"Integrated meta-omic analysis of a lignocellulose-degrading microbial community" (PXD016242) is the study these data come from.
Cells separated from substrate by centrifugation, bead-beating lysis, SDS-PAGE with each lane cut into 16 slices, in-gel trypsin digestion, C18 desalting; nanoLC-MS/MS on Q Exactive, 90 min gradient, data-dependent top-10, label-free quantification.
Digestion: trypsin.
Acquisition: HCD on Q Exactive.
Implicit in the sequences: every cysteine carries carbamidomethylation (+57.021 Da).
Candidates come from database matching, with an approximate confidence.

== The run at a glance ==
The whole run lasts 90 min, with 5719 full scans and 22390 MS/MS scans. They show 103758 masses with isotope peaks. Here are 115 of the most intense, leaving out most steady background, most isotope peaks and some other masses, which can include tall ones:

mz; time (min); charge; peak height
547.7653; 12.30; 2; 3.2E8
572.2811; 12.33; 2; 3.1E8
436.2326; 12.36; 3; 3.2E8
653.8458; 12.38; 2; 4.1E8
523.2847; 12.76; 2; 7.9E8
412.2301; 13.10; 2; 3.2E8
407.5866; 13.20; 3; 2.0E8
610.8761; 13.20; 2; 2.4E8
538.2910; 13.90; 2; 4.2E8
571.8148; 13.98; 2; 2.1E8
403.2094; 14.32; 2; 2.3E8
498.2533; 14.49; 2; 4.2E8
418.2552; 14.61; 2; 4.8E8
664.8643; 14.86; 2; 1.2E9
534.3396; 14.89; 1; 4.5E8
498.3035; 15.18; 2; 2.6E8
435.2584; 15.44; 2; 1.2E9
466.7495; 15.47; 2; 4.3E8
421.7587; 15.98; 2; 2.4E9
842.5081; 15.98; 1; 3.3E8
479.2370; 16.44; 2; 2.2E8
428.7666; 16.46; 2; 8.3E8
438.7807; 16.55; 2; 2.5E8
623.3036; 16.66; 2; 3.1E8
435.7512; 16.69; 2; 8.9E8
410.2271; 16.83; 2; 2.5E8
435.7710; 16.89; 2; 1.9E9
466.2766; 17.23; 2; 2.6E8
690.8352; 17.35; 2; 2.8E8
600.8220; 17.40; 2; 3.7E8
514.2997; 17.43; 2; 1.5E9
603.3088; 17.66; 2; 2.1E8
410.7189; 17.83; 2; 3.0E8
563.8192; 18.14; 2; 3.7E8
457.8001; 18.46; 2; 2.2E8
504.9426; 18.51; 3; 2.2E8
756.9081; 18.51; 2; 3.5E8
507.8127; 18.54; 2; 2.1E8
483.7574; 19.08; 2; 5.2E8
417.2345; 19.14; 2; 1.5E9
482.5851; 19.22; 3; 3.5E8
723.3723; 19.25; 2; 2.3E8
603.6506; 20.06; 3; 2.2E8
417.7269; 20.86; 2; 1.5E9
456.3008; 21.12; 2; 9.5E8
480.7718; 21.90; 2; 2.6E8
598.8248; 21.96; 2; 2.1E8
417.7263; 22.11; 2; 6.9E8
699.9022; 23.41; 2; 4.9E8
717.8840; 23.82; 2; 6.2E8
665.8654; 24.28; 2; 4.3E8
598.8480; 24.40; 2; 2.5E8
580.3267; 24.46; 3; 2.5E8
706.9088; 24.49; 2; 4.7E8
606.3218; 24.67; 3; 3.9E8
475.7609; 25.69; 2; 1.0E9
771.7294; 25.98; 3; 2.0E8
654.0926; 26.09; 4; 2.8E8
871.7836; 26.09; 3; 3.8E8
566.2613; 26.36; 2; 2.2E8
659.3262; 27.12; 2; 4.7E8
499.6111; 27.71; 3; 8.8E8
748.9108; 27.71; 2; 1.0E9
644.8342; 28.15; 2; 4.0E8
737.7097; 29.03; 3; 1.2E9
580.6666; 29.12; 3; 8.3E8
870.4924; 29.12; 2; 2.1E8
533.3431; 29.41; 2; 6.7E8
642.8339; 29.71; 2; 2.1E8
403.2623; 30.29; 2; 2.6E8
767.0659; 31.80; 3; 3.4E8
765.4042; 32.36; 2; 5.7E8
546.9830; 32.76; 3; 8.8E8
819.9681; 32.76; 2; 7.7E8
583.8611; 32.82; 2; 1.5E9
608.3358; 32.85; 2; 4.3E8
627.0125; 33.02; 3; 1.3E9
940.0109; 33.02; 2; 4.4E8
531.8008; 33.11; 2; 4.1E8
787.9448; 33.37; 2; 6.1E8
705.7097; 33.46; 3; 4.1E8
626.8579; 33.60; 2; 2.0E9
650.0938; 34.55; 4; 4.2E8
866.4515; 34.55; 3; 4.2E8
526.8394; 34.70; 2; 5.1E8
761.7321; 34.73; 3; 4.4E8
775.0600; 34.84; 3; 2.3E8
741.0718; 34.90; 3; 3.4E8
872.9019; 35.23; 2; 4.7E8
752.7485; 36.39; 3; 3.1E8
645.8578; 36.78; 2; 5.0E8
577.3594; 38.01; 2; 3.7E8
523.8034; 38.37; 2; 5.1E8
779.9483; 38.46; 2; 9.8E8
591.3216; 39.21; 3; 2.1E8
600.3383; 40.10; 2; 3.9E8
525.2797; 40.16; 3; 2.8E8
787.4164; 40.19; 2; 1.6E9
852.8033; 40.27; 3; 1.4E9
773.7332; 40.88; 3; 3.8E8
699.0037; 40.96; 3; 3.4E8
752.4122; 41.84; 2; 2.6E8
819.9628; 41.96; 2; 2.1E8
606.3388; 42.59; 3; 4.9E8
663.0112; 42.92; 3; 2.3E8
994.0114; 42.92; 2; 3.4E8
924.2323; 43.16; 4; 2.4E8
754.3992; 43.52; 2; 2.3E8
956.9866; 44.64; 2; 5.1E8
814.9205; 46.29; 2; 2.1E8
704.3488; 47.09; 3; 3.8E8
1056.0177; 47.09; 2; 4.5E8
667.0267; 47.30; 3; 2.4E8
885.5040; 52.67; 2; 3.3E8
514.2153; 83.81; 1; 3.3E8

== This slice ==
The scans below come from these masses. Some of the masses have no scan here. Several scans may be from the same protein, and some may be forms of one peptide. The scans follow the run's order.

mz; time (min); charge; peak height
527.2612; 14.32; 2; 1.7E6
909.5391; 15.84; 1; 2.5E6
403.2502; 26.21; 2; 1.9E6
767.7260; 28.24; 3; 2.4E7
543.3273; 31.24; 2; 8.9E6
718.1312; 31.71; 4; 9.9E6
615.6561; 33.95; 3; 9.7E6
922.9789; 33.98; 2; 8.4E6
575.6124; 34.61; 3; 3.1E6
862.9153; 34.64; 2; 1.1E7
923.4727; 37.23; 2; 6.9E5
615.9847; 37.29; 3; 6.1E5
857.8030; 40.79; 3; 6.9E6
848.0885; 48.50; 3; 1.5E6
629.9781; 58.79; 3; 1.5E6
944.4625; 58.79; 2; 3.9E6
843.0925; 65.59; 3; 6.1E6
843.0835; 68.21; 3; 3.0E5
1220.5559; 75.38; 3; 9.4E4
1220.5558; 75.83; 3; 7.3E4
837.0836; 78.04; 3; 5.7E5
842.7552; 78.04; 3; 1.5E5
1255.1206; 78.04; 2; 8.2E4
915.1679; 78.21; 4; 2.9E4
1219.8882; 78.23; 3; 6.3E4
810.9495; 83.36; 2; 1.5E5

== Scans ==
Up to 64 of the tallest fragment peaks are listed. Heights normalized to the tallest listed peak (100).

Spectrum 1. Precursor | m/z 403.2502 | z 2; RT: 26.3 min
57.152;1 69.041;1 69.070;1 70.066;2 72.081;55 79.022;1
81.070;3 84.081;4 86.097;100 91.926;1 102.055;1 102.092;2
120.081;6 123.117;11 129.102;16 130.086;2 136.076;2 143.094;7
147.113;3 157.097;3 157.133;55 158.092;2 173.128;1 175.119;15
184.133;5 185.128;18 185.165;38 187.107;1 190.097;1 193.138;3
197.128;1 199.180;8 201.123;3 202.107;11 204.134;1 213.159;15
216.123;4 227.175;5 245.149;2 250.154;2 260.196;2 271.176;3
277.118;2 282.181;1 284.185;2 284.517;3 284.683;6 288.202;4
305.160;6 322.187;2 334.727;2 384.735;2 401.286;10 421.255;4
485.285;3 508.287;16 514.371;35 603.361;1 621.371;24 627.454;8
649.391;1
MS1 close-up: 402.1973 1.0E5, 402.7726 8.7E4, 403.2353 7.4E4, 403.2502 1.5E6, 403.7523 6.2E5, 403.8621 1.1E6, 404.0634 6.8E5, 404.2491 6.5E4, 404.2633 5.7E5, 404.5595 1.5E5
Peaks accounted for: imm. V at 72.081, imm. L/I at 86.097, imm. F at 120.081, a2+ at 157.133, y1-NH3+ at 158.092, internal LS-CO at 173.128, y1+ at 175.119, b2+ at 185.128, internal SV at 187.107, internal IL-CO at 199.180, internal LS at 201.123, internal IL at 227.175, y2-NH3+ at 305.160, y2+ at 322.187, y3+ at 421.255, y4+ at 508.287, y5-H2O+ at 603.361, y5+ at 621.371
Proposed sequence: AILSVFR
Confidence in the match: favoured
Lower-ranked matches: none in contention
From: Uncharacterized protein MTH_692 (MTH_692, O26788, Methanothermobacter thermautotrophicus), if the peptide is right

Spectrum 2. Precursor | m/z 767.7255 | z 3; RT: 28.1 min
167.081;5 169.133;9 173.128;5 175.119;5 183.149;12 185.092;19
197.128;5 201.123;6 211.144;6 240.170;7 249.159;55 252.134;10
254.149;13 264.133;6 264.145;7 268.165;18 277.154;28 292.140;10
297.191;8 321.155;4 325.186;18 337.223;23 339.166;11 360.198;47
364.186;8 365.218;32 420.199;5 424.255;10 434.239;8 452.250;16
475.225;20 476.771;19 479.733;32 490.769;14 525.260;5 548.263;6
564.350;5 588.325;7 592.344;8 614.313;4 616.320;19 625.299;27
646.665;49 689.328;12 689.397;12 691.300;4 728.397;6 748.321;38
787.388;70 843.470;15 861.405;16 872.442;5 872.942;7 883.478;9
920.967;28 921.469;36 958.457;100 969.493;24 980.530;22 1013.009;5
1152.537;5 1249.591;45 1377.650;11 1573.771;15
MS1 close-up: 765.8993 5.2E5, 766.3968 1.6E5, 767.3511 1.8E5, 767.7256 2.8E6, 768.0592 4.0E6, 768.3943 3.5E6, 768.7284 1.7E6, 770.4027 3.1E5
Peaks accounted for: internal SP-H2O at 167.081, internal PV-CO at 169.133, internal LS-CO at 173.128, y1+ at 175.119, internal LP-CO at 183.149, internal SP at 185.092, internal PV at 197.128, internal LS at 201.123, internal LP at 211.144, a2+ at 249.159, internal PPG at 252.134, internal PVG at 254.149, internal PGL at 268.165, b2+ at 277.154, internal PGH at 292.140, internal PVGA at 325.186, internal SPPG at 339.166, y3+ at 360.198, b3+ at 364.186, internal PPGL at 365.218, y4+ at 475.225, y9++ at 479.733, y10++ at 548.263, y12++ at 625.299, y20+++ at 646.665, y14++ at 689.328, y6+ at 691.300, b7+ at 728.397, y7+ at 748.321, y16++ at 787.388, y8+ at 861.405, y18++ at 872.442, y18++ isotope at 872.942, y19++ at 920.967, y19++ isotope at 921.469, y9+ at 958.457, y20++ at 969.493, y21++ at 1013.009, y11+ at 1152.537, y12+ at 1249.591, y14+ at 1377.650, y16+ at 1573.771
Proposed sequence: YLSPPGLPVGAPGHPLGTDDQGR
Confidence in the match: secure
Lower-ranked matches: none in contention
From: Dipeptide transport system permease protein DppC (COPRO5265_0638, B5Y896, Coprothermobacter proteolyticus)

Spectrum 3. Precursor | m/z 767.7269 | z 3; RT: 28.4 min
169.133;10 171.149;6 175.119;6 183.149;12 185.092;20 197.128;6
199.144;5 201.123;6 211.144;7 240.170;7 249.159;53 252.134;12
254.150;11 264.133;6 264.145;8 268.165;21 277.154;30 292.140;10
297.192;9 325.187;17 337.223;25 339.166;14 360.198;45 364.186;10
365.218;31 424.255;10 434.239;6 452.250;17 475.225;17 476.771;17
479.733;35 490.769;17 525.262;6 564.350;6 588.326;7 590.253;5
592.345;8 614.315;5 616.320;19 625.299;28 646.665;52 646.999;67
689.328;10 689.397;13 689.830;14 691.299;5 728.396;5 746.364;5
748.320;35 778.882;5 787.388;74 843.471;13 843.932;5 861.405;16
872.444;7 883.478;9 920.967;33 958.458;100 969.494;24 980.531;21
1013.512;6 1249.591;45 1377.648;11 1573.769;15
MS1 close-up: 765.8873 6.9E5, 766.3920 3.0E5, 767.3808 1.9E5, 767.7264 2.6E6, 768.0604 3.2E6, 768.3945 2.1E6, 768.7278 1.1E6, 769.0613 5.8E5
Same precursor as scan 2 and at about the same time. Recurring here: that scan's y14+, y14++, y16+, y16++, y18++, y19++, y20++ and y20+++.
Peaks accounted for: internal PV-CO at 169.133, y1+ at 175.119, internal LP-CO at 183.149, internal SP at 185.092, internal PV at 197.128, internal LS at 201.123, internal LP at 211.144, a2+ at 249.159, internal PPG at 252.134, internal PVG at 254.150, internal PGL at 268.165, b2+ at 277.154, internal PGH at 292.140, internal PVGA at 325.187, internal SPPG at 339.166, y3+ at 360.198, b3+ at 364.186, internal PPGL at 365.218, y4+ at 475.225, y9++ at 479.733, y5+ at 590.253, y12++ at 625.299, y20+++ at 646.665, y20+++ isotope at 646.999, y14++ at 689.328, y14++ isotope at 689.830, y6+ at 691.299, b7+ at 728.396, y7+ at 748.320, y16-NH3++ at 778.882, y16++ at 787.388, y17++ at 843.932, y8+ at 861.405, y18++ at 872.444, y19++ at 920.967, y9+ at 958.458, y20++ at 969.494, y12+ at 1249.591, y14+ at 1377.648, y16+ at 1573.769
Proposed sequence: YLSPPGLPVGAPGHPLGTDDQGR
Confidence in the match: secure
Lower-ranked matches: none in contention
From: Dipeptide transport system permease protein DppC (COPRO5265_0638, B5Y896, Coprothermobacter proteolyticus)

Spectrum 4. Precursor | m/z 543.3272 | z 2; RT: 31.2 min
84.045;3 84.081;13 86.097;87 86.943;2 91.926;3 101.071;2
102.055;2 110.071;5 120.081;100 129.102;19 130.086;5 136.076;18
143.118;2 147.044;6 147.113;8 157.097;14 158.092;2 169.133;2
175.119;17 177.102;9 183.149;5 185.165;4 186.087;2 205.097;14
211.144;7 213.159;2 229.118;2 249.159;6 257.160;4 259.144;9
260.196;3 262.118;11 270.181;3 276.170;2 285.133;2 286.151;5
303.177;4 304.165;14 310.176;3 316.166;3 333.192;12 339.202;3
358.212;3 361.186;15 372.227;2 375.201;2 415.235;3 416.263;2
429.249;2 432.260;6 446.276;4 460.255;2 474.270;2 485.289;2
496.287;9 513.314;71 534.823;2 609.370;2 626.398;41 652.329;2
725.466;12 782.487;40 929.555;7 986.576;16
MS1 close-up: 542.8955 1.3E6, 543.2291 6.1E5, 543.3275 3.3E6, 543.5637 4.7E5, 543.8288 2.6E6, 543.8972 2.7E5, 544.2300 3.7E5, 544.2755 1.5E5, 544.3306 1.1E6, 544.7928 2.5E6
Peaks accounted for: imm. Q-NH3 at 84.045, imm. L/I at 86.097, imm. Q at 101.071, imm. F at 120.081, a2+ at 129.102, b2+ at 157.097, y1-NH3+ at 158.092, y1+ at 175.119, internal GF-CO at 177.102, internal LP-CO at 183.149, internal VL-CO at 185.165, internal GF at 205.097, internal LP at 211.144, internal VL at 213.159, internal GFG at 262.118, internal GVL at 270.181, a3+ at 276.170, y2+ at 303.177, b3+ at 304.165, a4+ at 333.192, internal PLQ at 339.202, b4+ at 361.186, y3+ at 416.263, a5+ at 432.260, b5+ at 460.255, y4-NH3+ at 496.287, y4+ at 513.314, y5-NH3+ at 609.370, y5+ at 626.398, y6+ at 725.466, y7+ at 782.487, y8+ at 929.555, y9+ at 986.576
Proposed sequence: VGFGVLPLQR
Confidence in the match: secure
Lower-ranked matches: none in contention
From: Aldo/keto reductase (Cst_c22270, L7VQW6, Thermoclostridium stercorarium)

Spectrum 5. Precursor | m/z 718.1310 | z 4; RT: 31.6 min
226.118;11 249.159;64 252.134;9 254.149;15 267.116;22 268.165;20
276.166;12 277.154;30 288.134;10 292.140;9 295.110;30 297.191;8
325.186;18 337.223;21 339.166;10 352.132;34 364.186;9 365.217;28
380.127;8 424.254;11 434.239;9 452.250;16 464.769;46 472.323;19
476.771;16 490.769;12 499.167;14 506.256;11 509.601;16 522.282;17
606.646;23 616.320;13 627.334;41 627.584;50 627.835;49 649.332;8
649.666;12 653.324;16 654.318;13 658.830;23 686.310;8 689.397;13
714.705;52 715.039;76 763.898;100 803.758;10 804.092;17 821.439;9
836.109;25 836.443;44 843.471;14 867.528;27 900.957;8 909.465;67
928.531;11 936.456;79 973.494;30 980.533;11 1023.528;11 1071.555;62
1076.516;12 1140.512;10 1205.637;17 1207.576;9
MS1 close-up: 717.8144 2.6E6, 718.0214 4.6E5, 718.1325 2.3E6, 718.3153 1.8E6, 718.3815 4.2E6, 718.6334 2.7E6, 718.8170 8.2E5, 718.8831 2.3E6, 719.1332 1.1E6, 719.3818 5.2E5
Relative to scan 3, this peptide measures about 568.34 Da heavier. Recurring here: that scan's b2+ and b3+. Moved by the same mass, divided by the ion's charge: that scan's y3+ to 928.531 (y8+ here), y9++ to 763.898 (y14++ here), y12++ to 909.465 (y17++ here), y14++ to 973.494 (y19++ here), y16++ to 1071.555 (y21++ here).
Peaks accounted for: internal GAP at 226.118, a2+ at 249.159, internal PPG at 252.134, internal PVG at 254.149, internal PGL at 268.165, b2+ at 277.154, internal PGH at 292.140, internal PVGA at 325.186, internal SPPG at 339.166, b3+ at 364.186, internal PPGL at 365.217, y8++ at 464.769, y4+ at 472.323, y14+++ at 509.601, y9++ at 522.282, y17+++ at 606.646, y25++++ at 627.334, y25++++ isotope at 627.584, y25++++ 2nd isotope at 627.835, y19+++ at 649.332, y19+++ isotope at 649.666, y12++ at 658.830, y21+++ at 714.705, y21+++ isotope at 715.039, y14++ at 763.898, y24+++ at 803.758, y24+++ isotope at 804.092, y25+++ at 836.109, y25+++ isotope at 836.443, y17-NH3++ at 900.957, y17++ at 909.465, y8+ at 928.531, y19++ at 973.494, y21++ at 1071.555
Proposed sequence: YLSPPGLPVGAPGHPLGTDDQGRDLLAR
Confidence in the match: probable
Lower-ranked matches: none in contention
From: Dipeptide transport system permease protein DppC (COPRO5265_0638, B5Y896, Coprothermobacter proteolyticus)
Probable co-eluting peptide: M[Oxidation]FGM[Oxidation]PWFTETR, 2+, precursor 717.81. Ions: y2+ at 276.166, b2+ at 295.110, b3+ at 352.132, b4+ at 499.167, y4+ at 506.256, y5+ at 653.324, y7+ at 936.456, y9+ at 1140.512

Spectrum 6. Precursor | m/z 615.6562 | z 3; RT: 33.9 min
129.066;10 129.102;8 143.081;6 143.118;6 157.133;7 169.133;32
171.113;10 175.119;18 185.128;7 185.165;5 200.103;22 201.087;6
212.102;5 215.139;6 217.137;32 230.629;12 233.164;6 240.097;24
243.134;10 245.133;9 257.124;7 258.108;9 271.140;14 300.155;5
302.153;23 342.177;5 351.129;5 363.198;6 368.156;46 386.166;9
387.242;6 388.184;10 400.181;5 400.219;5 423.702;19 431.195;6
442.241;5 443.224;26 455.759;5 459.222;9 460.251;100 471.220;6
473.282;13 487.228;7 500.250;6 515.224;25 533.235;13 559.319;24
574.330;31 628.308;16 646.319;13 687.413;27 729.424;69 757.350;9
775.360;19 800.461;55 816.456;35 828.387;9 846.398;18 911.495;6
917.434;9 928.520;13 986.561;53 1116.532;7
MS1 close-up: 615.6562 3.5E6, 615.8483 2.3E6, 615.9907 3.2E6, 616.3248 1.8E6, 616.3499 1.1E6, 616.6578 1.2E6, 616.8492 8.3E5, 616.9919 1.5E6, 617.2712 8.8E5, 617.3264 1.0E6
Peaks accounted for: internal AA at 143.081, internal IG-CO at 143.118, internal AI-CO at 157.133, internal IG at 171.113, y1+ at 175.119, internal AI at 185.128, internal AQ at 200.103, internal EA at 201.087, internal IE-CO at 215.139, y4++ at 230.629, b2-H2O+ at 240.097, internal IE at 243.134, internal QQ at 257.124, b2+ at 258.108, internal AAQ at 271.140, internal AAQA at 342.177, y3+ at 363.198, b3-H2O+ at 368.156, b3+ at 386.166, internal EAAQ at 400.181, y4-H2O+ at 442.241, y4-NH3+ at 443.224, y9-H2O++ at 455.759, y4+ at 460.251, b4-H2O+ at 515.224, b4+ at 533.235, y5+ at 559.319, b5-H2O+ at 628.308, b5+ at 646.319, y7+ at 729.424, b6-H2O+ at 757.350, b6+ at 775.360, y8+ at 800.461, b7-H2O+ at 828.387, b7+ at 846.398, y9-NH3+ at 911.495, b8+ at 917.434, y9+ at 928.520, b10+ at 1116.532
Proposed sequence: EQQFIEAAQAIGVPTSR
Confidence in the match: secure
Lower-ranked matches: none in contention
From: Dipeptide transport system permease protein DppC (COPRO5265_0638, B5Y896, Coprothermobacter proteolyticus)
Probable co-eluting peptide: LMGLEITGGIAR, 2+, precursor 615.85. Ions: b2+ at 245.133, b3+ at 302.153, y5+ at 473.282, y6+ at 574.330, y7+ at 687.413, y8+ at 816.456, y10+ at 986.561

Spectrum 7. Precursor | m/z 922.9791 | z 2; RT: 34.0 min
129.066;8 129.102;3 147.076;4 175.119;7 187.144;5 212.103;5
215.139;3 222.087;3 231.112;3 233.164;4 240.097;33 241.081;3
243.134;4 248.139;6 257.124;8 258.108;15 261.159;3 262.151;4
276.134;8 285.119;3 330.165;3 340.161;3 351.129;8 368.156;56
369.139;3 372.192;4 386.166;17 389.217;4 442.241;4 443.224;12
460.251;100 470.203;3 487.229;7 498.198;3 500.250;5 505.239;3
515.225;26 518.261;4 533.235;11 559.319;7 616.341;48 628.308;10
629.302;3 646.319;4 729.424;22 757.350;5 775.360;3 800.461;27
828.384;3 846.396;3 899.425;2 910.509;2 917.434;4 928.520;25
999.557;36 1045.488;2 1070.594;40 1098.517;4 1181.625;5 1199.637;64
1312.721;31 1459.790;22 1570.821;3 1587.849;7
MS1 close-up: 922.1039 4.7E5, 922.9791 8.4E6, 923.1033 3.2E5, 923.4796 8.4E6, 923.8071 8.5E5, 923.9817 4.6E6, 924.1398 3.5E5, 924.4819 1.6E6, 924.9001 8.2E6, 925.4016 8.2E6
Same neutral mass as scan 6, at another charge and at about the same time. Shared peaks include scan 6's b7+, b8+, y1+, y4+, y5+, y7+, y8+ and y9+.
Peaks accounted for: y1+ at 175.119, internal IE-CO at 215.139, internal FI-CO at 233.164, b2-H2O+ at 240.097, b2-NH3+ at 241.081, internal IE at 243.134, internal QF-CO at 248.139, internal QQ at 257.124, b2+ at 258.108, internal FI at 261.159, y2+ at 262.151, internal QF at 276.134, b3-H2O+ at 368.156, b3-NH3+ at 369.139, b3+ at 386.166, internal QFI at 389.217, y4-H2O+ at 442.241, y4-NH3+ at 443.224, y4+ at 460.251, a4+ at 505.239, b4-H2O+ at 515.225, internal QFIE at 518.261, b4+ at 533.235, y5+ at 559.319, y6+ at 616.341, b5-H2O+ at 628.308, b5+ at 646.319, y7+ at 729.424, b6-H2O+ at 757.350, b6+ at 775.360, y8+ at 800.461, b7-H2O+ at 828.384, b7+ at 846.396, b8-H2O+ at 899.425, y9-H2O+ at 910.509, b8+ at 917.434, y9+ at 928.520, y10+ at 999.557, b9+ at 1045.488, y11+ at 1070.594, b10-H2O+ at 1098.517, y12-H2O+ at 1181.625, y12+ at 1199.637, y13+ at 1312.721, y14+ at 1459.790, y15-NH3+ at 1570.821, y15+ at 1587.849
Proposed sequence: EQQFIEAAQAIGVPTSR
Confidence in the match: secure
Lower-ranked matches: none in contention
From: Dipeptide transport system permease protein DppC (COPRO5265_0638, B5Y896, Coprothermobacter proteolyticus)

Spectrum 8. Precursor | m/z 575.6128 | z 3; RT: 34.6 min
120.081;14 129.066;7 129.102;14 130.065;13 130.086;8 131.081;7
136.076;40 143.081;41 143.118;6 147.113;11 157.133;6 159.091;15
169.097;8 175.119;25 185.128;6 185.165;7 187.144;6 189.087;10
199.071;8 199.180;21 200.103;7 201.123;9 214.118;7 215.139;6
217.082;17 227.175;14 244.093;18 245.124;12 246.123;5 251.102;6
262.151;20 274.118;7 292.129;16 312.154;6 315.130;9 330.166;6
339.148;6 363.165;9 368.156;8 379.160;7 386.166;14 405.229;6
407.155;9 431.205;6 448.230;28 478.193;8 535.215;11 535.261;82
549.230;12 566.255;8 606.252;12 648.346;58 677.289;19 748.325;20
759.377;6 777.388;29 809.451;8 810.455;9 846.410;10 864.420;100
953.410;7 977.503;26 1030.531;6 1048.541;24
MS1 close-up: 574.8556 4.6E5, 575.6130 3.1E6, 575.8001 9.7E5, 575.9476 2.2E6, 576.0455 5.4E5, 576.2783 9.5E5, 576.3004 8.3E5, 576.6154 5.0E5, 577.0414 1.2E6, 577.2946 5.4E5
Peaks accounted for: internal AG at 129.066, imm. Y at 136.076, b2+ at 143.081, internal AL-CO at 157.133, imm. W at 159.091, y1+ at 175.119, internal AL at 185.128, internal SE-CO at 189.087, internal SE-H2O at 199.071, internal QA at 200.103, internal LS at 201.123, b3+ at 214.118, internal SE at 217.082, internal AGD at 244.093, y2-NH3+ at 245.124, internal SW-CO at 246.123, y2+ at 262.151, internal SW at 274.118, internal YQ at 292.129, internal LSE-H2O at 312.154, internal AAGD at 315.130, internal LSE at 330.166, internal YQA at 363.165, b5-H2O+ at 368.156, b5+ at 386.166, internal DYQ at 407.155, y3-NH3+ at 431.205, y3+ at 448.230, internal DYQA at 478.193, y4+ at 535.261, b6+ at 549.230, y5+ at 648.346, b7+ at 677.289, b8+ at 748.325, y6-H2O+ at 759.377, y6+ at 777.388, y7-H2O+ at 846.410, y7+ at 864.420, y8+ at 977.503, y9-H2O+ at 1030.531, y9+ at 1048.541
Proposed sequence: AAAGDYQALSELSWSR
Confidence in the match: secure
Lower-ranked matches: none in contention
From: Dipeptide transport system permease protein DppC (COPRO5265_0638, B5Y896, Coprothermobacter proteolyticus)

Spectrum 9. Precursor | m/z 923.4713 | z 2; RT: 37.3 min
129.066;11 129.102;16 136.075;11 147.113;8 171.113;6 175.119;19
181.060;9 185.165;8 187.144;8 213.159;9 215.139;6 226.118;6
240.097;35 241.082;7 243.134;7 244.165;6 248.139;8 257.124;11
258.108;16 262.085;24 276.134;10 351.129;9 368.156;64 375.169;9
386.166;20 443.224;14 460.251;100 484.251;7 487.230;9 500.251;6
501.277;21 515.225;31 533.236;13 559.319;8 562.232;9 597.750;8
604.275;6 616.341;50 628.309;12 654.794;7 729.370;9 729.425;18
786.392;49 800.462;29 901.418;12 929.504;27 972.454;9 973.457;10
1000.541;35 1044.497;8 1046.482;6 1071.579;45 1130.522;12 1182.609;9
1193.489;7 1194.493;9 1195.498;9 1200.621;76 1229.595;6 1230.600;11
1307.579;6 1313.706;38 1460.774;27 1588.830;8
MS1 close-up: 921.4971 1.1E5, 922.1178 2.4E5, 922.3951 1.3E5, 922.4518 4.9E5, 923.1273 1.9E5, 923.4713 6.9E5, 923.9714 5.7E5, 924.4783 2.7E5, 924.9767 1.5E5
Relative to scan 6, the neutral mass is about 0.98 Da heavier. Recurring here: that scan's b2+, b3+, b4+, y1+, y4+, y5+, y7+ and y8+. Shifted by that mass: scan 6's y9+ to 929.504.
Peaks accounted for: internal IG at 171.113, y1+ at 175.119, internal IE-CO at 215.139, b2-H2O+ at 240.097, b2-NH3+ at 241.082, internal IE at 243.134, internal QF-CO at 248.139, internal QQ at 257.124, b2+ at 258.108, internal QF at 276.134, b3-H2O+ at 368.156, b3+ at 386.166, y4-NH3+ at 443.224, y4+ at 460.251, b4-H2O+ at 515.225, b4+ at 533.236, y5+ at 559.319, y6+ at 616.341, b5-H2O+ at 628.309, y7+ at 729.425, y8+ at 800.462, y9+ at 929.504, y10+ at 1000.541, b9+ at 1046.482, y11+ at 1071.579, y12-H2O+ at 1182.609, y12+ at 1200.621, b11+ at 1230.600, y13+ at 1313.706, y14+ at 1460.774, y15+ at 1588.830
Proposed sequence: EQQFIEAAQ[Deamidated]AIGVPTSR
Confidence in the match: secure
Lower-ranked matches: none in contention
From: Dipeptide transport system permease protein DppC (COPRO5265_0638, B5Y896, Coprothermobacter proteolyticus)

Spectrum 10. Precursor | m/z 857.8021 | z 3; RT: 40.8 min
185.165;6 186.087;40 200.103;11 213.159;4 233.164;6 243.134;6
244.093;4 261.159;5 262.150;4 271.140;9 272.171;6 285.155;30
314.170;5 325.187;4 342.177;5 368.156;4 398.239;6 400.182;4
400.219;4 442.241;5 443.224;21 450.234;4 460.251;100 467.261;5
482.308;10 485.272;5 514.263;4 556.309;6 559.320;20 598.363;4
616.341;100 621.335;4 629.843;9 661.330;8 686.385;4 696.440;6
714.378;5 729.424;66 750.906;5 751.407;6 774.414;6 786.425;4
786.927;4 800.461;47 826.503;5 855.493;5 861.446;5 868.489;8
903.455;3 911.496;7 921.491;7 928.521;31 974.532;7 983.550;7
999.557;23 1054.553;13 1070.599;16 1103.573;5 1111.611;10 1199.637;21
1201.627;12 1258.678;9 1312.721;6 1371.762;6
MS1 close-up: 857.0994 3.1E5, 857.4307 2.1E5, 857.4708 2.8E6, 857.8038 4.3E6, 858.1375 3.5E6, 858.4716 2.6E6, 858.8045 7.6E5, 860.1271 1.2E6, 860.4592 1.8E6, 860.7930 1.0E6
Peaks accounted for: internal VL-CO at 185.165, b2+ at 186.087, internal AQ at 200.103, internal VL at 213.159, internal FI-CO at 233.164, internal IE at 243.134, internal FI at 261.159, y2+ at 262.150, internal AAQ at 271.140, b3+ at 285.155, internal IEA at 314.170, internal AAQA at 342.177, b4+ at 398.239, internal EAAQ at 400.182, y4-H2O+ at 442.241, y4-NH3+ at 443.224, y4+ at 460.251, b5-H2O+ at 467.261, b5+ at 485.272, internal KEQQ at 514.263, b10++ at 556.309, y5+ at 559.320, y6+ at 616.341, b11-NH3++ at 621.335, b11++ at 629.843, b12++ at 686.385, y7+ at 729.424, b13++ at 750.906, b13++ isotope at 751.407, b14++ at 786.425, b14++ isotope at 786.927, y8+ at 800.461, b8+ at 855.493, y9-NH3+ at 911.496, b17++ at 921.491, y9+ at 928.521, b9+ at 983.550, y10+ at 999.557, y11+ at 1070.599, b10+ at 1111.611, y12+ at 1199.637, b11+ at 1258.678, y13+ at 1312.721, b12+ at 1371.762
Proposed sequence: GQVLSLKEQQFIEAAQAIGVPTSR with an M+1 precursor
Confidence in the match: secure
Lower-ranked matches: none in contention
From: Dipeptide transport system permease protein DppC (COPRO5265_0638, B5Y896, Coprothermobacter proteolyticus)

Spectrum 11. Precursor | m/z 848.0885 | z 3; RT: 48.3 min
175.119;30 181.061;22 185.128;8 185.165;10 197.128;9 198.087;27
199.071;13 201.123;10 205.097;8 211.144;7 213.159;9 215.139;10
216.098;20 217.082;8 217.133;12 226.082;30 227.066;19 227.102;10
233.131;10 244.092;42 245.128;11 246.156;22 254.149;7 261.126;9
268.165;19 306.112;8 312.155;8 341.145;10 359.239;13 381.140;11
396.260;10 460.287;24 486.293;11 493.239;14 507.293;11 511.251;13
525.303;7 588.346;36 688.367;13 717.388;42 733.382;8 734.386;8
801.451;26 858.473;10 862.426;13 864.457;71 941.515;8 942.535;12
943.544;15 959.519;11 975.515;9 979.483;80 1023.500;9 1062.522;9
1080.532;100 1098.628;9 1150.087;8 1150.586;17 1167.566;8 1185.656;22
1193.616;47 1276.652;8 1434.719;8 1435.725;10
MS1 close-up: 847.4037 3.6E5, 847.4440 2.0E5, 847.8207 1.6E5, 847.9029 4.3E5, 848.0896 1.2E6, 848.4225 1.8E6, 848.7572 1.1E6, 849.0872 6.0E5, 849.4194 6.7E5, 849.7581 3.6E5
Peaks accounted for: y1+ at 175.119, internal LA at 185.128, internal LT-H2O at 197.128, internal TD-H2O at 199.071, internal LT at 215.139, a2+ at 216.098, internal TD at 217.082, b2-H2O+ at 226.082, b2-NH3+ at 227.066, internal M[Oxidation]L-CO at 233.131, b2+ at 244.092, y2+ at 246.156, internal M[Oxidation]L at 261.126, internal PGL at 268.165, internal GTM[Oxidation] at 306.112, b3+ at 341.145, y3+ at 359.239, b4-NH3+ at 381.140, internal PGLK at 396.260, y4+ at 460.287, b5-H2O+ at 493.239, b5+ at 511.251, internal PGLKE at 525.303, y5+ at 588.346, internal PGLKEY at 688.367, y6+ at 717.388, y7+ at 864.457, y8+ at 979.483, y9-H2O+ at 1062.522, y9+ at 1080.532, y20++ at 1150.087, y20++ isotope at 1150.586, y10+ at 1193.616, y11-CH4SO+ at 1276.652, y13-CH4SO+ at 1434.719, y13-CH4SO+ isotope at 1435.725
Proposed sequence: QDPGLKEYLGTM[Oxidation]LTDFEQTLAR
Confidence in the match: secure
Lower-ranked matches: none in contention
From: Dipeptide transport system permease protein DppC (COPRO5265_0638, B5Y896, Coprothermobacter proteolyticus)

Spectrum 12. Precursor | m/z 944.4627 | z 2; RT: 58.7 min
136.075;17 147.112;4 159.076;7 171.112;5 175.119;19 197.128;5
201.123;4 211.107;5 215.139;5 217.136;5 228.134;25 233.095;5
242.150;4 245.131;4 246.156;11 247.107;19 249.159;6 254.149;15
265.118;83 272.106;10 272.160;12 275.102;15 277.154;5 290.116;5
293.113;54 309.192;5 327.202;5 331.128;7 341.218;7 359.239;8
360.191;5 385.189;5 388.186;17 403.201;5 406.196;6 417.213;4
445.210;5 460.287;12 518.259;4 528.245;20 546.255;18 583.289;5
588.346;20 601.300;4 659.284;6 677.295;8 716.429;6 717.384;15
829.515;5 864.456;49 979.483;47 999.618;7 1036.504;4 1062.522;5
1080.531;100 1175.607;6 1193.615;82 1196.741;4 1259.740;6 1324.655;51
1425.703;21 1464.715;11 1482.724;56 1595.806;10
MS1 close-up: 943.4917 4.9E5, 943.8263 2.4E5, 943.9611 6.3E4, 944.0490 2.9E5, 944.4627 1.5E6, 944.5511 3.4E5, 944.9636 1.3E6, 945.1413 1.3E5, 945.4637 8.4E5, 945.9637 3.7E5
Compared with scan 11, the neutral mass is about 654.33 Da lighter. Recurring here: scan 11's y3+, y4+, y5+, y6+, y7+, y8+, y9+ and y10+.
Peaks accounted for: imm. Y at 136.075, internal GT at 159.076, internal LG at 171.112, y1+ at 175.119, internal LT-H2O at 197.128, internal LT at 215.139, internal ML-CO at 217.136, internal TM at 233.095, internal ML at 245.131, y2+ at 246.156, internal YL-CO at 249.159, internal LGT-H2O at 254.149, a2+ at 265.118, internal GTM-H2O at 272.106, internal LGT at 272.160, b2-H2O+ at 275.102, internal YL at 277.154, internal GTM at 290.116, b2+ at 293.113, y3+ at 359.239, b3-H2O+ at 388.186, internal LGTM at 403.201, b3+ at 406.196, b4-H2O+ at 445.210, y4+ at 460.287, b5-H2O+ at 546.255, y5+ at 588.346, b6-H2O+ at 677.295, y6+ at 717.384, y7+ at 864.456, y8+ at 979.483, y9-H2O+ at 1062.522, y9+ at 1080.531, y10-H2O+ at 1175.607, y10+ at 1193.615, y11+ at 1324.655, y12+ at 1425.703, y13-H2O+ at 1464.715, y13+ at 1482.724, y14+ at 1595.806
Proposed sequence: EYLGTMLTDFEQTLAR
Confidence in the match: secure
Lower-ranked matches: none in contention
From: Dipeptide transport system permease protein DppC (COPRO5265_0638, B5Y896, Coprothermobacter proteolyticus)
Probable co-eluting peptide: VQLSTVLM[Oxidation]GIISQQLIK, 2+, precursor 944.05. Ions: y1+ at 147.112, b2+ at 228.134, b3+ at 341.218, y6+ at 716.429, y7+ at 829.515, y9+ at 999.618, y11+ at 1259.740

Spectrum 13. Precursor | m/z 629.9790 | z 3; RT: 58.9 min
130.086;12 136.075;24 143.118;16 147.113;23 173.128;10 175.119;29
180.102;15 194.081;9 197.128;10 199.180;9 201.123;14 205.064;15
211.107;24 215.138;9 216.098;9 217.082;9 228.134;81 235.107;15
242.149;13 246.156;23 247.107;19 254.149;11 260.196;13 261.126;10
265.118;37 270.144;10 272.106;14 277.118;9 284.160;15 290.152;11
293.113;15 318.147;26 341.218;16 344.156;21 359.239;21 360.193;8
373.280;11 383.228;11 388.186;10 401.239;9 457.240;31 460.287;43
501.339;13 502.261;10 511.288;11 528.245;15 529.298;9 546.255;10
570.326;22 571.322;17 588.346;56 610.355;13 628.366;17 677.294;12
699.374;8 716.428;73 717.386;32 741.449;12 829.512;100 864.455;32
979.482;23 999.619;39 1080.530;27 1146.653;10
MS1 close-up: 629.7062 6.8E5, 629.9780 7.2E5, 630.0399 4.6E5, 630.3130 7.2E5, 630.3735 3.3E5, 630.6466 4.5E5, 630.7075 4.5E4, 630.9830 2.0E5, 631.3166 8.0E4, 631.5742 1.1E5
The same neutral mass as scan 12, at another charge and at about the same time. Shared peaks include that scan's y2+, y3+, y4+, y5+, y6+, y7+, y8+ and y9+.
Peaks accounted for: imm. Y at 136.075, y1+ at 175.119, y2+ at 246.156, a2+ at 265.118, b2+ at 293.113, y3+ at 359.239, b3-H2O+ at 388.186, y4+ at 460.287, b5-H2O+ at 546.255, y5-NH3+ at 571.322, y5+ at 588.346, b6-H2O+ at 677.294, y6-H2O+ at 699.374, y6+ at 717.386, y7+ at 864.455, y8+ at 979.482, y9+ at 1080.530
Proposed sequence: EYLGTMLTDFEQTLAR
Confidence in the match: secure
Lower-ranked matches: none in contention
From: Dipeptide transport system permease protein DppC (COPRO5265_0638, B5Y896, Coprothermobacter proteolyticus)
Probable co-eluting peptide: VQLSTVLM[Oxidation]GIISQQLIK, 3+, precursor 629.70. Ions: y1+ at 147.113, b2+ at 228.134, y2+ at 260.196, b3+ at 341.218, y3+ at 373.280, y4+ at 501.339, b5+ at 529.298, b6+ at 628.366, y6+ at 716.428, b7+ at 741.449, y7+ at 829.512, y9+ at 999.619, y10+ at 1146.653

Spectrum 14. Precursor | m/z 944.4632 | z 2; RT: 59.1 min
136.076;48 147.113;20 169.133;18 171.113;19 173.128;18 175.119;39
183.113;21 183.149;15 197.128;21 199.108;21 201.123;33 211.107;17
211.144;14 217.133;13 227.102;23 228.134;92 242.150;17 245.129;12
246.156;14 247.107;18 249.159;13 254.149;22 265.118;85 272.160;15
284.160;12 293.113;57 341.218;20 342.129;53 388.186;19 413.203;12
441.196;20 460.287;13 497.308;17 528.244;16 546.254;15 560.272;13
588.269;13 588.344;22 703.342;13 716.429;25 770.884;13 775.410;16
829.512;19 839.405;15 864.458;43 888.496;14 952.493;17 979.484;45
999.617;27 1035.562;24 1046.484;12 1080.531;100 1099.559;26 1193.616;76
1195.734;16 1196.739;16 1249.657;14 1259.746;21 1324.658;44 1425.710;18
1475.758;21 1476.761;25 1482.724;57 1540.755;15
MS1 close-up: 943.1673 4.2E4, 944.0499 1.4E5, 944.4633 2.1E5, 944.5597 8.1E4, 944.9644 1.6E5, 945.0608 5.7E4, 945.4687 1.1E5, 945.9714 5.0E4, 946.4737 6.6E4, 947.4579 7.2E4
Same precursor as scan 12 and at about the same time. Recurring here: scan 12's y5+, y7+, y8+, y9+, y10+, y11+, y12+ and y13+.
Peaks accounted for: imm. Y at 136.076, internal LG at 171.113, y1+ at 175.119, internal ML at 245.129, y2+ at 246.156, internal LGT-H2O at 254.149, a2+ at 265.118, internal LGT at 272.160, b2+ at 293.113, b3-H2O+ at 388.186, y4+ at 460.287, b5-H2O+ at 546.254, y5+ at 588.344, y7+ at 864.458, y8+ at 979.484, y9+ at 1080.531, y10+ at 1193.616, y11+ at 1324.658, y12+ at 1425.710, y13+ at 1482.724
Proposed sequence: EYLGTMLTDFEQTLAR
Confidence in the match: secure
Lower-ranked matches: none in contention
From: Dipeptide transport system permease protein DppC (COPRO5265_0638, B5Y896, Coprothermobacter proteolyticus)
Probable co-eluting peptide: VQLSTVLM[Oxidation]GIISQQLIK, 2+, precursor 944.05. Ions: y1+ at 147.113, b2+ at 228.134, b3+ at 341.218, y6+ at 716.429, y7+ at 829.512, y9+ at 999.617, y11+ at 1259.746

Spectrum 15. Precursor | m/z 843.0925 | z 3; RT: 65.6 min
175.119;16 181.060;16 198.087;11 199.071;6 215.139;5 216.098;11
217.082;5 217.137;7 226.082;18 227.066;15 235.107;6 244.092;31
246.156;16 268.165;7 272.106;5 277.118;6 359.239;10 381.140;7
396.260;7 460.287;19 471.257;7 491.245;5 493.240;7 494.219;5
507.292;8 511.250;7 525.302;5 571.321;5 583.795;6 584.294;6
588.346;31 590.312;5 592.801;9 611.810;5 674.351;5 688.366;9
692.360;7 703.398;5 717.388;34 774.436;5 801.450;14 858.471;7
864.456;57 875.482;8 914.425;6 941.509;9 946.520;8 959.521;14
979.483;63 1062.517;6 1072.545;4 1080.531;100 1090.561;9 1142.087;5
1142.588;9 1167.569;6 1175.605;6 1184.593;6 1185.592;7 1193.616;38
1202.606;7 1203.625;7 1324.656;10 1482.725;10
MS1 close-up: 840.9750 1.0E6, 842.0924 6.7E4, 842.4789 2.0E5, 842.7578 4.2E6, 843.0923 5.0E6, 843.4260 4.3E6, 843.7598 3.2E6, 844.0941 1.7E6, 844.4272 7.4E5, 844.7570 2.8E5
Peaks accounted for: y1+ at 175.119, internal TD-H2O at 199.071, internal LT at 215.139, a2+ at 216.098, internal TD at 217.082, b2-H2O+ at 226.082, b2-NH3+ at 227.066, b2+ at 244.092, y2+ at 246.156, internal PGL at 268.165, internal FE at 277.118, y3+ at 359.239, b4-NH3+ at 381.140, internal PGLK at 396.260, y4+ at 460.287, b5-H2O+ at 493.240, b5-NH3+ at 494.219, b5+ at 511.250, internal PGLKE at 525.302, y5-NH3+ at 571.321, y5+ at 588.346, b11-H2O++ at 592.801, internal PGLKEY at 688.366, y6+ at 717.388, y7+ at 864.456, b8-NH3+ at 914.425, y8+ at 979.483, y9-H2O+ at 1062.517, y9+ at 1080.531, y20++ at 1142.087, y20++ isotope at 1142.588, b21-H2O++ at 1167.569, y10-H2O+ at 1175.605, b11-H2O+ at 1184.593, b11-H2O+ isotope at 1185.592, y10+ at 1193.616, b11+ at 1202.606, y11+ at 1324.656, y13+ at 1482.725
Proposed sequence: QDPGLKEYLGTMLTDFEQTLAR with an M+1 precursor
Confidence in the match: secure
Lower-ranked matches: none in contention
From: Dipeptide transport system permease protein DppC (COPRO5265_0638, B5Y896, Coprothermobacter proteolyticus)

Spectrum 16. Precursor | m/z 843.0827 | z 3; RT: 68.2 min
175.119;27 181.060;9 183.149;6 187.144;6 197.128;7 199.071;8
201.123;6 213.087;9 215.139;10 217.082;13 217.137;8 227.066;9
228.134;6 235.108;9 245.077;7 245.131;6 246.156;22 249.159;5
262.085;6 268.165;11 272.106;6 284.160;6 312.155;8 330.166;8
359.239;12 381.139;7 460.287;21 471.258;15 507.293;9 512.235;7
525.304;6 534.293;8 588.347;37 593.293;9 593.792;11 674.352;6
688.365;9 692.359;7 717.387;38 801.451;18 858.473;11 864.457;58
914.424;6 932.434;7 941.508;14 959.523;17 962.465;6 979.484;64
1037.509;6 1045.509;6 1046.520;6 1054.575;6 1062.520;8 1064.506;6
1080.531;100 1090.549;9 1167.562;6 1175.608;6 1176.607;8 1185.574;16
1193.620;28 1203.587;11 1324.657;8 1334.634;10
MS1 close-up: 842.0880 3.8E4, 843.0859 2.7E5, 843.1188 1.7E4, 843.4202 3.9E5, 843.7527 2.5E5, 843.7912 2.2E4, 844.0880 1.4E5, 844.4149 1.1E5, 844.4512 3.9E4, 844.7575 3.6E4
Against scan 11, this peptide measures about 15.02 Da lighter. The peaks in common include that scan's y3+, y4+, y5+, y6+, y7+, y8+, y9+ and y10+.
Peaks accounted for: y1+ at 175.119, internal LT-CO at 187.144, internal LT-H2O at 197.128, internal DP at 213.087, internal LT at 215.139, a2+ at 217.082, internal ML-CO at 217.137, b2-H2O+ at 227.066, b2+ at 245.077, internal ML at 245.131, y2+ at 246.156, internal PGL at 268.165, b6-NH3++ at 312.155, internal LTD at 330.166, y3+ at 359.239, b4-H2O+ at 381.139, y4+ at 460.287, b5+ at 512.235, internal PGLKE at 525.304, internal LKEY at 534.293, y5+ at 588.347, b11-H2O++ at 593.293, b11-H2O++ isotope at 593.792, internal PGLKEY at 688.365, y6+ at 717.387, y7+ at 864.457, b8-H2O+ at 914.424, b8+ at 932.434, y8-NH3+ at 962.465, y8+ at 979.484, b9+ at 1045.509, b9+ isotope at 1046.520, y9-H2O+ at 1062.520, y9+ at 1080.531, y10-H2O+ at 1175.608, y10-H2O+ isotope at 1176.607, b11-H2O+ at 1185.574, y10+ at 1193.620, b11+ at 1203.587, y11+ at 1324.657, b12+ at 1334.634
Proposed sequence: Q[Deamidated]DPGLKEYLGTMLTDFEQTLAR
Confidence in the match: secure
Lower-ranked matches: none in contention
From: Dipeptide transport system permease protein DppC (COPRO5265_0638, B5Y896, Coprothermobacter proteolyticus)

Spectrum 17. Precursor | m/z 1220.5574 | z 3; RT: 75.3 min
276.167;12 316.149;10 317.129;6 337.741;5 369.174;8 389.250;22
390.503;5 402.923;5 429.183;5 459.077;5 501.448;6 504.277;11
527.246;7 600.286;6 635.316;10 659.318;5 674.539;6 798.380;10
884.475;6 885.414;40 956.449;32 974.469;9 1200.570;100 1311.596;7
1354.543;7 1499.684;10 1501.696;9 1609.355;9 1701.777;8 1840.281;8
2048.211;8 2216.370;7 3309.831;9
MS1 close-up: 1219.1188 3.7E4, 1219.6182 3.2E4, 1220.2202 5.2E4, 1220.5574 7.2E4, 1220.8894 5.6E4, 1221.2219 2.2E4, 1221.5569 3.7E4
Peaks accounted for: y2+ at 276.167, b3+ at 316.149, internal GMQ at 317.129, b4-H2O+ at 369.174, y3+ at 389.250, y4+ at 504.277, b6-H2O+ at 527.246, y5+ at 635.316, y6+ at 798.380, y7+ at 885.414, y8+ at 956.449, b10+ at 974.469, y10+ at 1200.570, y11-NH3+ at 1311.596, y13+ at 1499.684
Proposed sequence: SDLASAGMQIISM[Oxidation]VASYTDSNGNQPFASYMDLTR with an M+2 precursor
Confidence in the match: uncertain
Lower-ranked matches: SDLASAGMQIISM[Oxidation]VASYTDSN[Deamidated]GNQPFASYMDLTR with an M+1 precursor - outside chance
The extra dalton could be deamidation or an isotope peak.
From: Dipeptide transport system permease protein DppC (COPRO5265_0638, B5Y896, Coprothermobacter proteolyticus)

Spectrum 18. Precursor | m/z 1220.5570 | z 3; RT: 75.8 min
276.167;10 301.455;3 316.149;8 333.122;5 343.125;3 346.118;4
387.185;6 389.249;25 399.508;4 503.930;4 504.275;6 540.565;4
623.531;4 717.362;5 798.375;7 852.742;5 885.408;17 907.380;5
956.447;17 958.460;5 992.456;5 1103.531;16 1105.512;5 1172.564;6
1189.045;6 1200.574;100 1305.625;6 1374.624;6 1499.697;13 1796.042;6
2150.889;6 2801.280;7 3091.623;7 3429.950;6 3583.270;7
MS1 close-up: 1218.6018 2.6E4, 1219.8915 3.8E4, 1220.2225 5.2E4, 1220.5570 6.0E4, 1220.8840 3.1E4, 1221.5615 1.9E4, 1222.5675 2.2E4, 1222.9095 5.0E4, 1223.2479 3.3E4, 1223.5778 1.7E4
Peaks accounted for: y2+ at 276.167, b3+ at 316.149, internal GM[Oxidation]Q at 333.122, b4+ at 387.185, y3+ at 389.249, y4+ at 504.275, y6+ at 798.375, y7+ at 885.408, y8+ at 956.447, b11+ at 1103.531, b12-H2O+ at 1172.564, y10+ at 1200.574, y13+ at 1499.697
Proposed sequence: SDLASAGM[Oxidation]QIISMVASYTDSNGNQPFASYMDLTR with an M+2 precursor
Confidence in the match: uncertain
Lower-ranked matches: SDLASAGM[Oxidation]QIISMVASYTDSN[Deamidated]GNQPFASYMDLTR with an M+1 precursor - outside chance; SDLASAGMQIISM[Oxidation]VASYTDSNGNQPFASYMDLTR with an M+2 precursor - outside chance
From: Dipeptide transport system permease protein DppC (COPRO5265_0638, B5Y896, Coprothermobacter proteolyticus)

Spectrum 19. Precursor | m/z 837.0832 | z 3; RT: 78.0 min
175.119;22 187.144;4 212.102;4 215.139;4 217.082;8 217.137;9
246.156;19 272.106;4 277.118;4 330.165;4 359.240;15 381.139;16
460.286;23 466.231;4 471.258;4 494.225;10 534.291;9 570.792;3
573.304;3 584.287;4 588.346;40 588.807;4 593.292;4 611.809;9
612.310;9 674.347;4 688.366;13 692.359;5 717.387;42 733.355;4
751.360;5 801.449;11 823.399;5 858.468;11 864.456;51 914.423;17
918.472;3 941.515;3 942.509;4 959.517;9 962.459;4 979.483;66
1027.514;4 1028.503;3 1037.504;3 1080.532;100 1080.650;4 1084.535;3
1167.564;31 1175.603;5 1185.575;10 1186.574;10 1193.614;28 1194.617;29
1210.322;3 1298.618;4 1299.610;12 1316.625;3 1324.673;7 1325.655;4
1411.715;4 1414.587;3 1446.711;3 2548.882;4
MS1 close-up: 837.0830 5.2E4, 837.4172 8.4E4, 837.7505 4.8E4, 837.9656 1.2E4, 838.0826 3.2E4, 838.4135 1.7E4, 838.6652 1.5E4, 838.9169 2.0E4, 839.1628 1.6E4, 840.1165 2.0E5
Relative to scan 16, the neutral mass is about 18.00 Da lighter. Recurring here: scan 16's y3+, y4+, y5+, y6+, y7+, y8+, y9+ and y10+. Moved by the same mass: scan 16's b5+ to 494.225, b8+ to 914.423, b9+ to 1027.514, b11+ to 1185.575, b12+ to 1316.625.
Peaks accounted for: y1+ at 175.119, internal LT-CO at 187.144, internal LT at 215.139, internal TD at 217.082, y2+ at 246.156, internal FE at 277.118, internal LTD at 330.165, y3+ at 359.240, b4+ at 381.139, y4+ at 460.286, a5+ at 466.231, b5+ at 494.225, internal LKEY at 534.291, b11-H2O++ at 584.287, y5+ at 588.346, b11++ at 593.292, internal PGLKEY at 688.366, y6+ at 717.387, b7-H2O+ at 733.355, b7+ at 751.360, b15++ at 823.399, y7+ at 864.456, b8+ at 914.423, y8-NH3+ at 962.459, y8+ at 979.483, b9+ at 1027.514, y9+ at 1080.532, b10+ at 1084.535, b11-H2O+ at 1167.564, y10-H2O+ at 1175.603, b11+ at 1185.575, b11+ isotope at 1186.574, y10+ at 1193.614, y10+ isotope at 1194.617, b12-H2O+ at 1298.618, b12+ at 1316.625
Proposed sequence: [Gln->pyro-Glu]-QDPGLKEYLGTMLTDFEQTLAR
Confidence in the match: secure
Lower-ranked matches: none in contention
From: Dipeptide transport system permease protein DppC (COPRO5265_0638, B5Y896, Coprothermobacter proteolyticus)

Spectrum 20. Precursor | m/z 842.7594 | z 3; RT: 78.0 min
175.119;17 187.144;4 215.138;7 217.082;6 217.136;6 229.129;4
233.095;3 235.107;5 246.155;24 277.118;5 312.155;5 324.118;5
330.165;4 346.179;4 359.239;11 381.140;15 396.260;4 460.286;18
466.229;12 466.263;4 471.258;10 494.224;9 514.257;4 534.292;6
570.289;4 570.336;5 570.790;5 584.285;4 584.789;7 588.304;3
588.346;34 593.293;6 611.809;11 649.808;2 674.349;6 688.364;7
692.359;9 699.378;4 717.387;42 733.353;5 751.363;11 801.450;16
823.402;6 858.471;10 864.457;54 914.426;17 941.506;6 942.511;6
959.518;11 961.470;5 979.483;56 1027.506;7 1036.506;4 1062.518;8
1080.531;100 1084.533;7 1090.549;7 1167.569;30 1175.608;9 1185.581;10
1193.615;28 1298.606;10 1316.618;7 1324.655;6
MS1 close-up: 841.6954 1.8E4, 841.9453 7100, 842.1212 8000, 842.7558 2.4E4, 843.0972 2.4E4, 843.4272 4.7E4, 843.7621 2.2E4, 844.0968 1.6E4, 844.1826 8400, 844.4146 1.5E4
Relative to scan 16, the neutral mass is about 0.97 Da lighter. Shared peaks include scan 16's y4+, y5+, y6+, y7+, y8+, y9+, y10+ and y11+.
Peaks accounted for: y1+ at 175.119, internal LT-CO at 187.144, internal LT at 215.138, internal TD at 217.082, y2-NH3+ at 229.129, internal TM at 233.095, y2+ at 246.155, internal FE at 277.118, internal LTD-H2O at 312.155, b3-NH3+ at 324.118, internal LTD at 330.165, internal TML at 346.179, y3+ at 359.239, b4-NH3+ at 381.140, internal PGLK at 396.260, y4+ at 460.286, b8++ at 466.229, b5-NH3+ at 494.224, b9-NH3++ at 514.257, internal LKEY at 534.292, y5-H2O+ at 570.336, y10-H2O++ at 588.304, y5+ at 588.346, b11-NH3++ at 593.293, internal PGLKEY at 688.364, y6-H2O+ at 699.378, y6+ at 717.387, y13-NH3++ at 733.353, b7-NH3+ at 751.363, y7+ at 864.457, b8-NH3+ at 914.426, y8-H2O+ at 961.470, y8+ at 979.483, b9-NH3+ at 1027.506, y9-H2O+ at 1062.518, y9+ at 1080.531, b21-H2O++ at 1167.569, y10-H2O+ at 1175.608, b11-NH3+ at 1185.581, y10+ at 1193.615, b12-NH3+ at 1316.618, y11+ at 1324.655
Proposed sequence: QDPGLKEYLGTMLTDFEQTLAR
Confidence in the match: secure
Lower-ranked matches: none in contention
From: Dipeptide transport system permease protein DppC (COPRO5265_0638, B5Y896, Coprothermobacter proteolyticus)

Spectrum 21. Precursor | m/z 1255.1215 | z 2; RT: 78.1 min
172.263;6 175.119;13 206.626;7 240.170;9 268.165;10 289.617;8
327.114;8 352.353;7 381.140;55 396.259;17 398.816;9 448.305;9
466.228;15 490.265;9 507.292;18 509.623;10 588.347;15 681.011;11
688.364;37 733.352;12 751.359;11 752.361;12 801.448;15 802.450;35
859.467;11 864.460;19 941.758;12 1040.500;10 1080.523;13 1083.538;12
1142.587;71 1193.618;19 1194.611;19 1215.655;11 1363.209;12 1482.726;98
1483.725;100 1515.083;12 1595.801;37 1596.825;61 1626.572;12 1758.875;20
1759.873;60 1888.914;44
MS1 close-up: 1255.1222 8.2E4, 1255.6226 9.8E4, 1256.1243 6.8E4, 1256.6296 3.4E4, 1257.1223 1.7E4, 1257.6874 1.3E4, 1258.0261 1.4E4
Same neutral mass as scan 19, at another charge and at about the same time. The peaks in common include that scan's b4+, b7+, y1+, y5+, y7+, y9+ and y10+.
Peaks accounted for: y1+ at 175.119, internal PGL at 268.165, b4+ at 381.140, internal PGLK at 396.259, y5+ at 588.347, internal PGLKEY at 688.364, b7-H2O+ at 733.352, b7+ at 751.359, y7+ at 864.460, y9+ at 1080.523, y10+ at 1193.618, y10+ isotope at 1194.611, y13+ at 1482.726, y13+ isotope at 1483.725, y14+ at 1595.801, y15+ at 1758.875
Proposed sequence: [Gln->pyro-Glu]-QDPGLKEYLGTMLTDFEQTLAR
Confidence in the match: probable
Lower-ranked matches: none in contention
From: Dipeptide transport system permease protein DppC (COPRO5265_0638, B5Y896, Coprothermobacter proteolyticus)

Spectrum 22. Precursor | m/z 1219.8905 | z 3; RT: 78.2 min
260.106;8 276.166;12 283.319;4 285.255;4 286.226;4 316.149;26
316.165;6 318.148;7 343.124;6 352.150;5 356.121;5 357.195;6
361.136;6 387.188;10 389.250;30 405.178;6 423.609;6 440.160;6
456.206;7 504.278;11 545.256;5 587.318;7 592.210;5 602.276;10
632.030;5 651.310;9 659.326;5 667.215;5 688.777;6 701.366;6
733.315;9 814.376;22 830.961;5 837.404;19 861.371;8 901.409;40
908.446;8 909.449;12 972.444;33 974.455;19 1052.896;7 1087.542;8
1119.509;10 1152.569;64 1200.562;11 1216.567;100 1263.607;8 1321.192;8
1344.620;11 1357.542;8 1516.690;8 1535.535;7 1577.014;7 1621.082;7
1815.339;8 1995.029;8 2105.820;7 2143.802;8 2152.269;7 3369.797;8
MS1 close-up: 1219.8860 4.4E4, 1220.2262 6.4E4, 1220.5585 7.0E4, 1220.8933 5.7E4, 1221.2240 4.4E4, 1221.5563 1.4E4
Peaks accounted for: internal MQ at 260.106, y2+ at 276.166, b3+ at 316.149, internal PFA at 316.165, internal SMV at 318.148, internal SYT at 352.150, b4+ at 387.188, y3+ at 389.250, b5-H2O+ at 456.206, y4+ at 504.278, b6+ at 545.256, y5-CH4SO+ at 587.318, b7+ at 602.276, y5+ at 651.310, b8+ at 733.315, y6+ at 814.376, y7-CH4SO+ at 837.404, b9+ at 861.371, y7+ at 901.409, y8-CH4SO+ at 908.446, y8+ at 972.444, b10+ at 974.455, b11+ at 1087.542, y9+ at 1119.509, y10-CH4SO+ at 1152.569, y10+ at 1216.567, y11+ at 1344.620
Proposed sequence: SDLASAGMQIISMVASYTDSNGNQPFASYM[Oxidation]DLTR
Confidence in the match: secure
Lower-ranked matches: none in contention
From: Dipeptide transport system permease protein DppC (COPRO5265_0638, B5Y896, Coprothermobacter proteolyticus)

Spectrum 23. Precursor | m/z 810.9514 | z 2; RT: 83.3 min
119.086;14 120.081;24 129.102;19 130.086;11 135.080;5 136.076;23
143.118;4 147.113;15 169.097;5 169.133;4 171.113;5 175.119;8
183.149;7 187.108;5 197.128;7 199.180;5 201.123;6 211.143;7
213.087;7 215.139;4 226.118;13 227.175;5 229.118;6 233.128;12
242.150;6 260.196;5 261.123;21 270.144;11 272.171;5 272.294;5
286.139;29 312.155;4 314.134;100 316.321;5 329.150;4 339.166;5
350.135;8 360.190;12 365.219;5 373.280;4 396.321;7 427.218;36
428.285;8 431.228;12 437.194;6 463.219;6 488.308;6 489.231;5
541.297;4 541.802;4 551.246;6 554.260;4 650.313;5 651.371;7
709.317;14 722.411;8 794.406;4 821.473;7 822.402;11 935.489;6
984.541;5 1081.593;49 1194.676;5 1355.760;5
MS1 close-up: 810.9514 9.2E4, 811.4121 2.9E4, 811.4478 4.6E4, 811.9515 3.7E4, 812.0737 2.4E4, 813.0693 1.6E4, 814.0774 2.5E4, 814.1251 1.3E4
Peaks accounted for: -
Proposed sequence: no reliable match

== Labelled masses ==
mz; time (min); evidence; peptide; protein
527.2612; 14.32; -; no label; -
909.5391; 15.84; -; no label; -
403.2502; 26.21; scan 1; AILSVFR (uncertain); MTH_692, if the peptide is right
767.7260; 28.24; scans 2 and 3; YLSPPGLPVGAPGHPLGTDDQGR; Dipeptide transport system permease protein DppC (B5Y896)
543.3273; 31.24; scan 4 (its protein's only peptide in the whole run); VGFGVLPLQR; Aldo/keto reductase (L7VQW6) (rests on one peptide)
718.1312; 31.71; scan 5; YLSPPGLPVGAPGHPLGTDDQGRDLLAR; Dipeptide transport system permease protein DppC (B5Y896)
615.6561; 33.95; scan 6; EQQFIEAAQAIGVPTSR; Dipeptide transport system permease protein DppC (B5Y896)
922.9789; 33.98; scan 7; EQQFIEAAQAIGVPTSR; Dipeptide transport system permease protein DppC (B5Y896)
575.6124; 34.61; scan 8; AAAGDYQALSELSWSR; Dipeptide transport system permease protein DppC (B5Y896)
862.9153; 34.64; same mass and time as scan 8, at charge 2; AAAGDYQALSELSWSR; Dipeptide transport system permease protein DppC (B5Y896)
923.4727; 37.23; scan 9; EQQFIEAAQ[Deamidated]AIGVPTSR; Dipeptide transport system permease protein DppC (B5Y896)
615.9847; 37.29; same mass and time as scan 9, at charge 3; EQQFIEAAQ[Deamidated]AIGVPTSR; Dipeptide transport system permease protein DppC (B5Y896)
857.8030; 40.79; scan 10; GQVLSLKEQQFIEAAQAIGVPTSR with an M+1 precursor; Dipeptide transport system permease protein DppC (B5Y896)
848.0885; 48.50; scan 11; QDPGLKEYLGTM[Oxidation]LTDFEQTLAR; Dipeptide transport system permease protein DppC (B5Y896)
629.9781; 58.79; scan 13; EYLGTMLTDFEQTLAR; Dipeptide transport system permease protein DppC (B5Y896)
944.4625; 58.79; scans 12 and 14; EYLGTMLTDFEQTLAR; Dipeptide transport system permease protein DppC (B5Y896)
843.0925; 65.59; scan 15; QDPGLKEYLGTMLTDFEQTLAR with an M+1 precursor; Dipeptide transport system permease protein DppC (B5Y896)
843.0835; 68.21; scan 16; Q[Deamidated]DPGLKEYLGTMLTDFEQTLAR; Dipeptide transport system permease protein DppC (B5Y896)
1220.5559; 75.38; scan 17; SDLASAGMQIISM[Oxidation]VASYTDSNGNQPFASYMDLTR with an M+2 precursor (uncertain); Dipeptide transport system permease protein DppC (B5Y896)
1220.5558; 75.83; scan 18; SDLASAGM[Oxidation]QIISMVASYTDSNGNQPFASYMDLTR with an M+2 precursor (modification uncertain); Dipeptide transport system permease protein DppC (B5Y896)
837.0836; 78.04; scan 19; [Gln->pyro-Glu]-QDPGLKEYLGTMLTDFEQTLAR; Dipeptide transport system permease protein DppC (B5Y896)
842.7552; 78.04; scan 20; QDPGLKEYLGTMLTDFEQTLAR; Dipeptide transport system permease protein DppC (B5Y896)
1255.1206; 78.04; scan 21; [Gln->pyro-Glu]-QDPGLKEYLGTMLTDFEQTLAR; Dipeptide transport system permease protein DppC (B5Y896)
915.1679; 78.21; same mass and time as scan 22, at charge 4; SDLASAGMQIISMVASYTDSNGNQPFASYM[Oxidation]DLTR; Dipeptide transport system permease protein DppC (B5Y896)
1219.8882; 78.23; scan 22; SDLASAGMQIISMVASYTDSNGNQPFASYM[Oxidation]DLTR; Dipeptide transport system permease protein DppC (B5Y896)
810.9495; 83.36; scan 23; no label; -

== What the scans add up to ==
- Scans 2, 3, 5, 6, 7, 8, 9, 10, 11, 12, 13, 14, 15, 16, 17, 18, 19, 20, 21 and 22: 8 peptides of Dipeptide transport system permease protein DppC (COPRO5265_0638, B5Y896, Coprothermobacter proteolyticus). These scans cover residues 94-115, 123-200 and 304-327 of its 428 residues.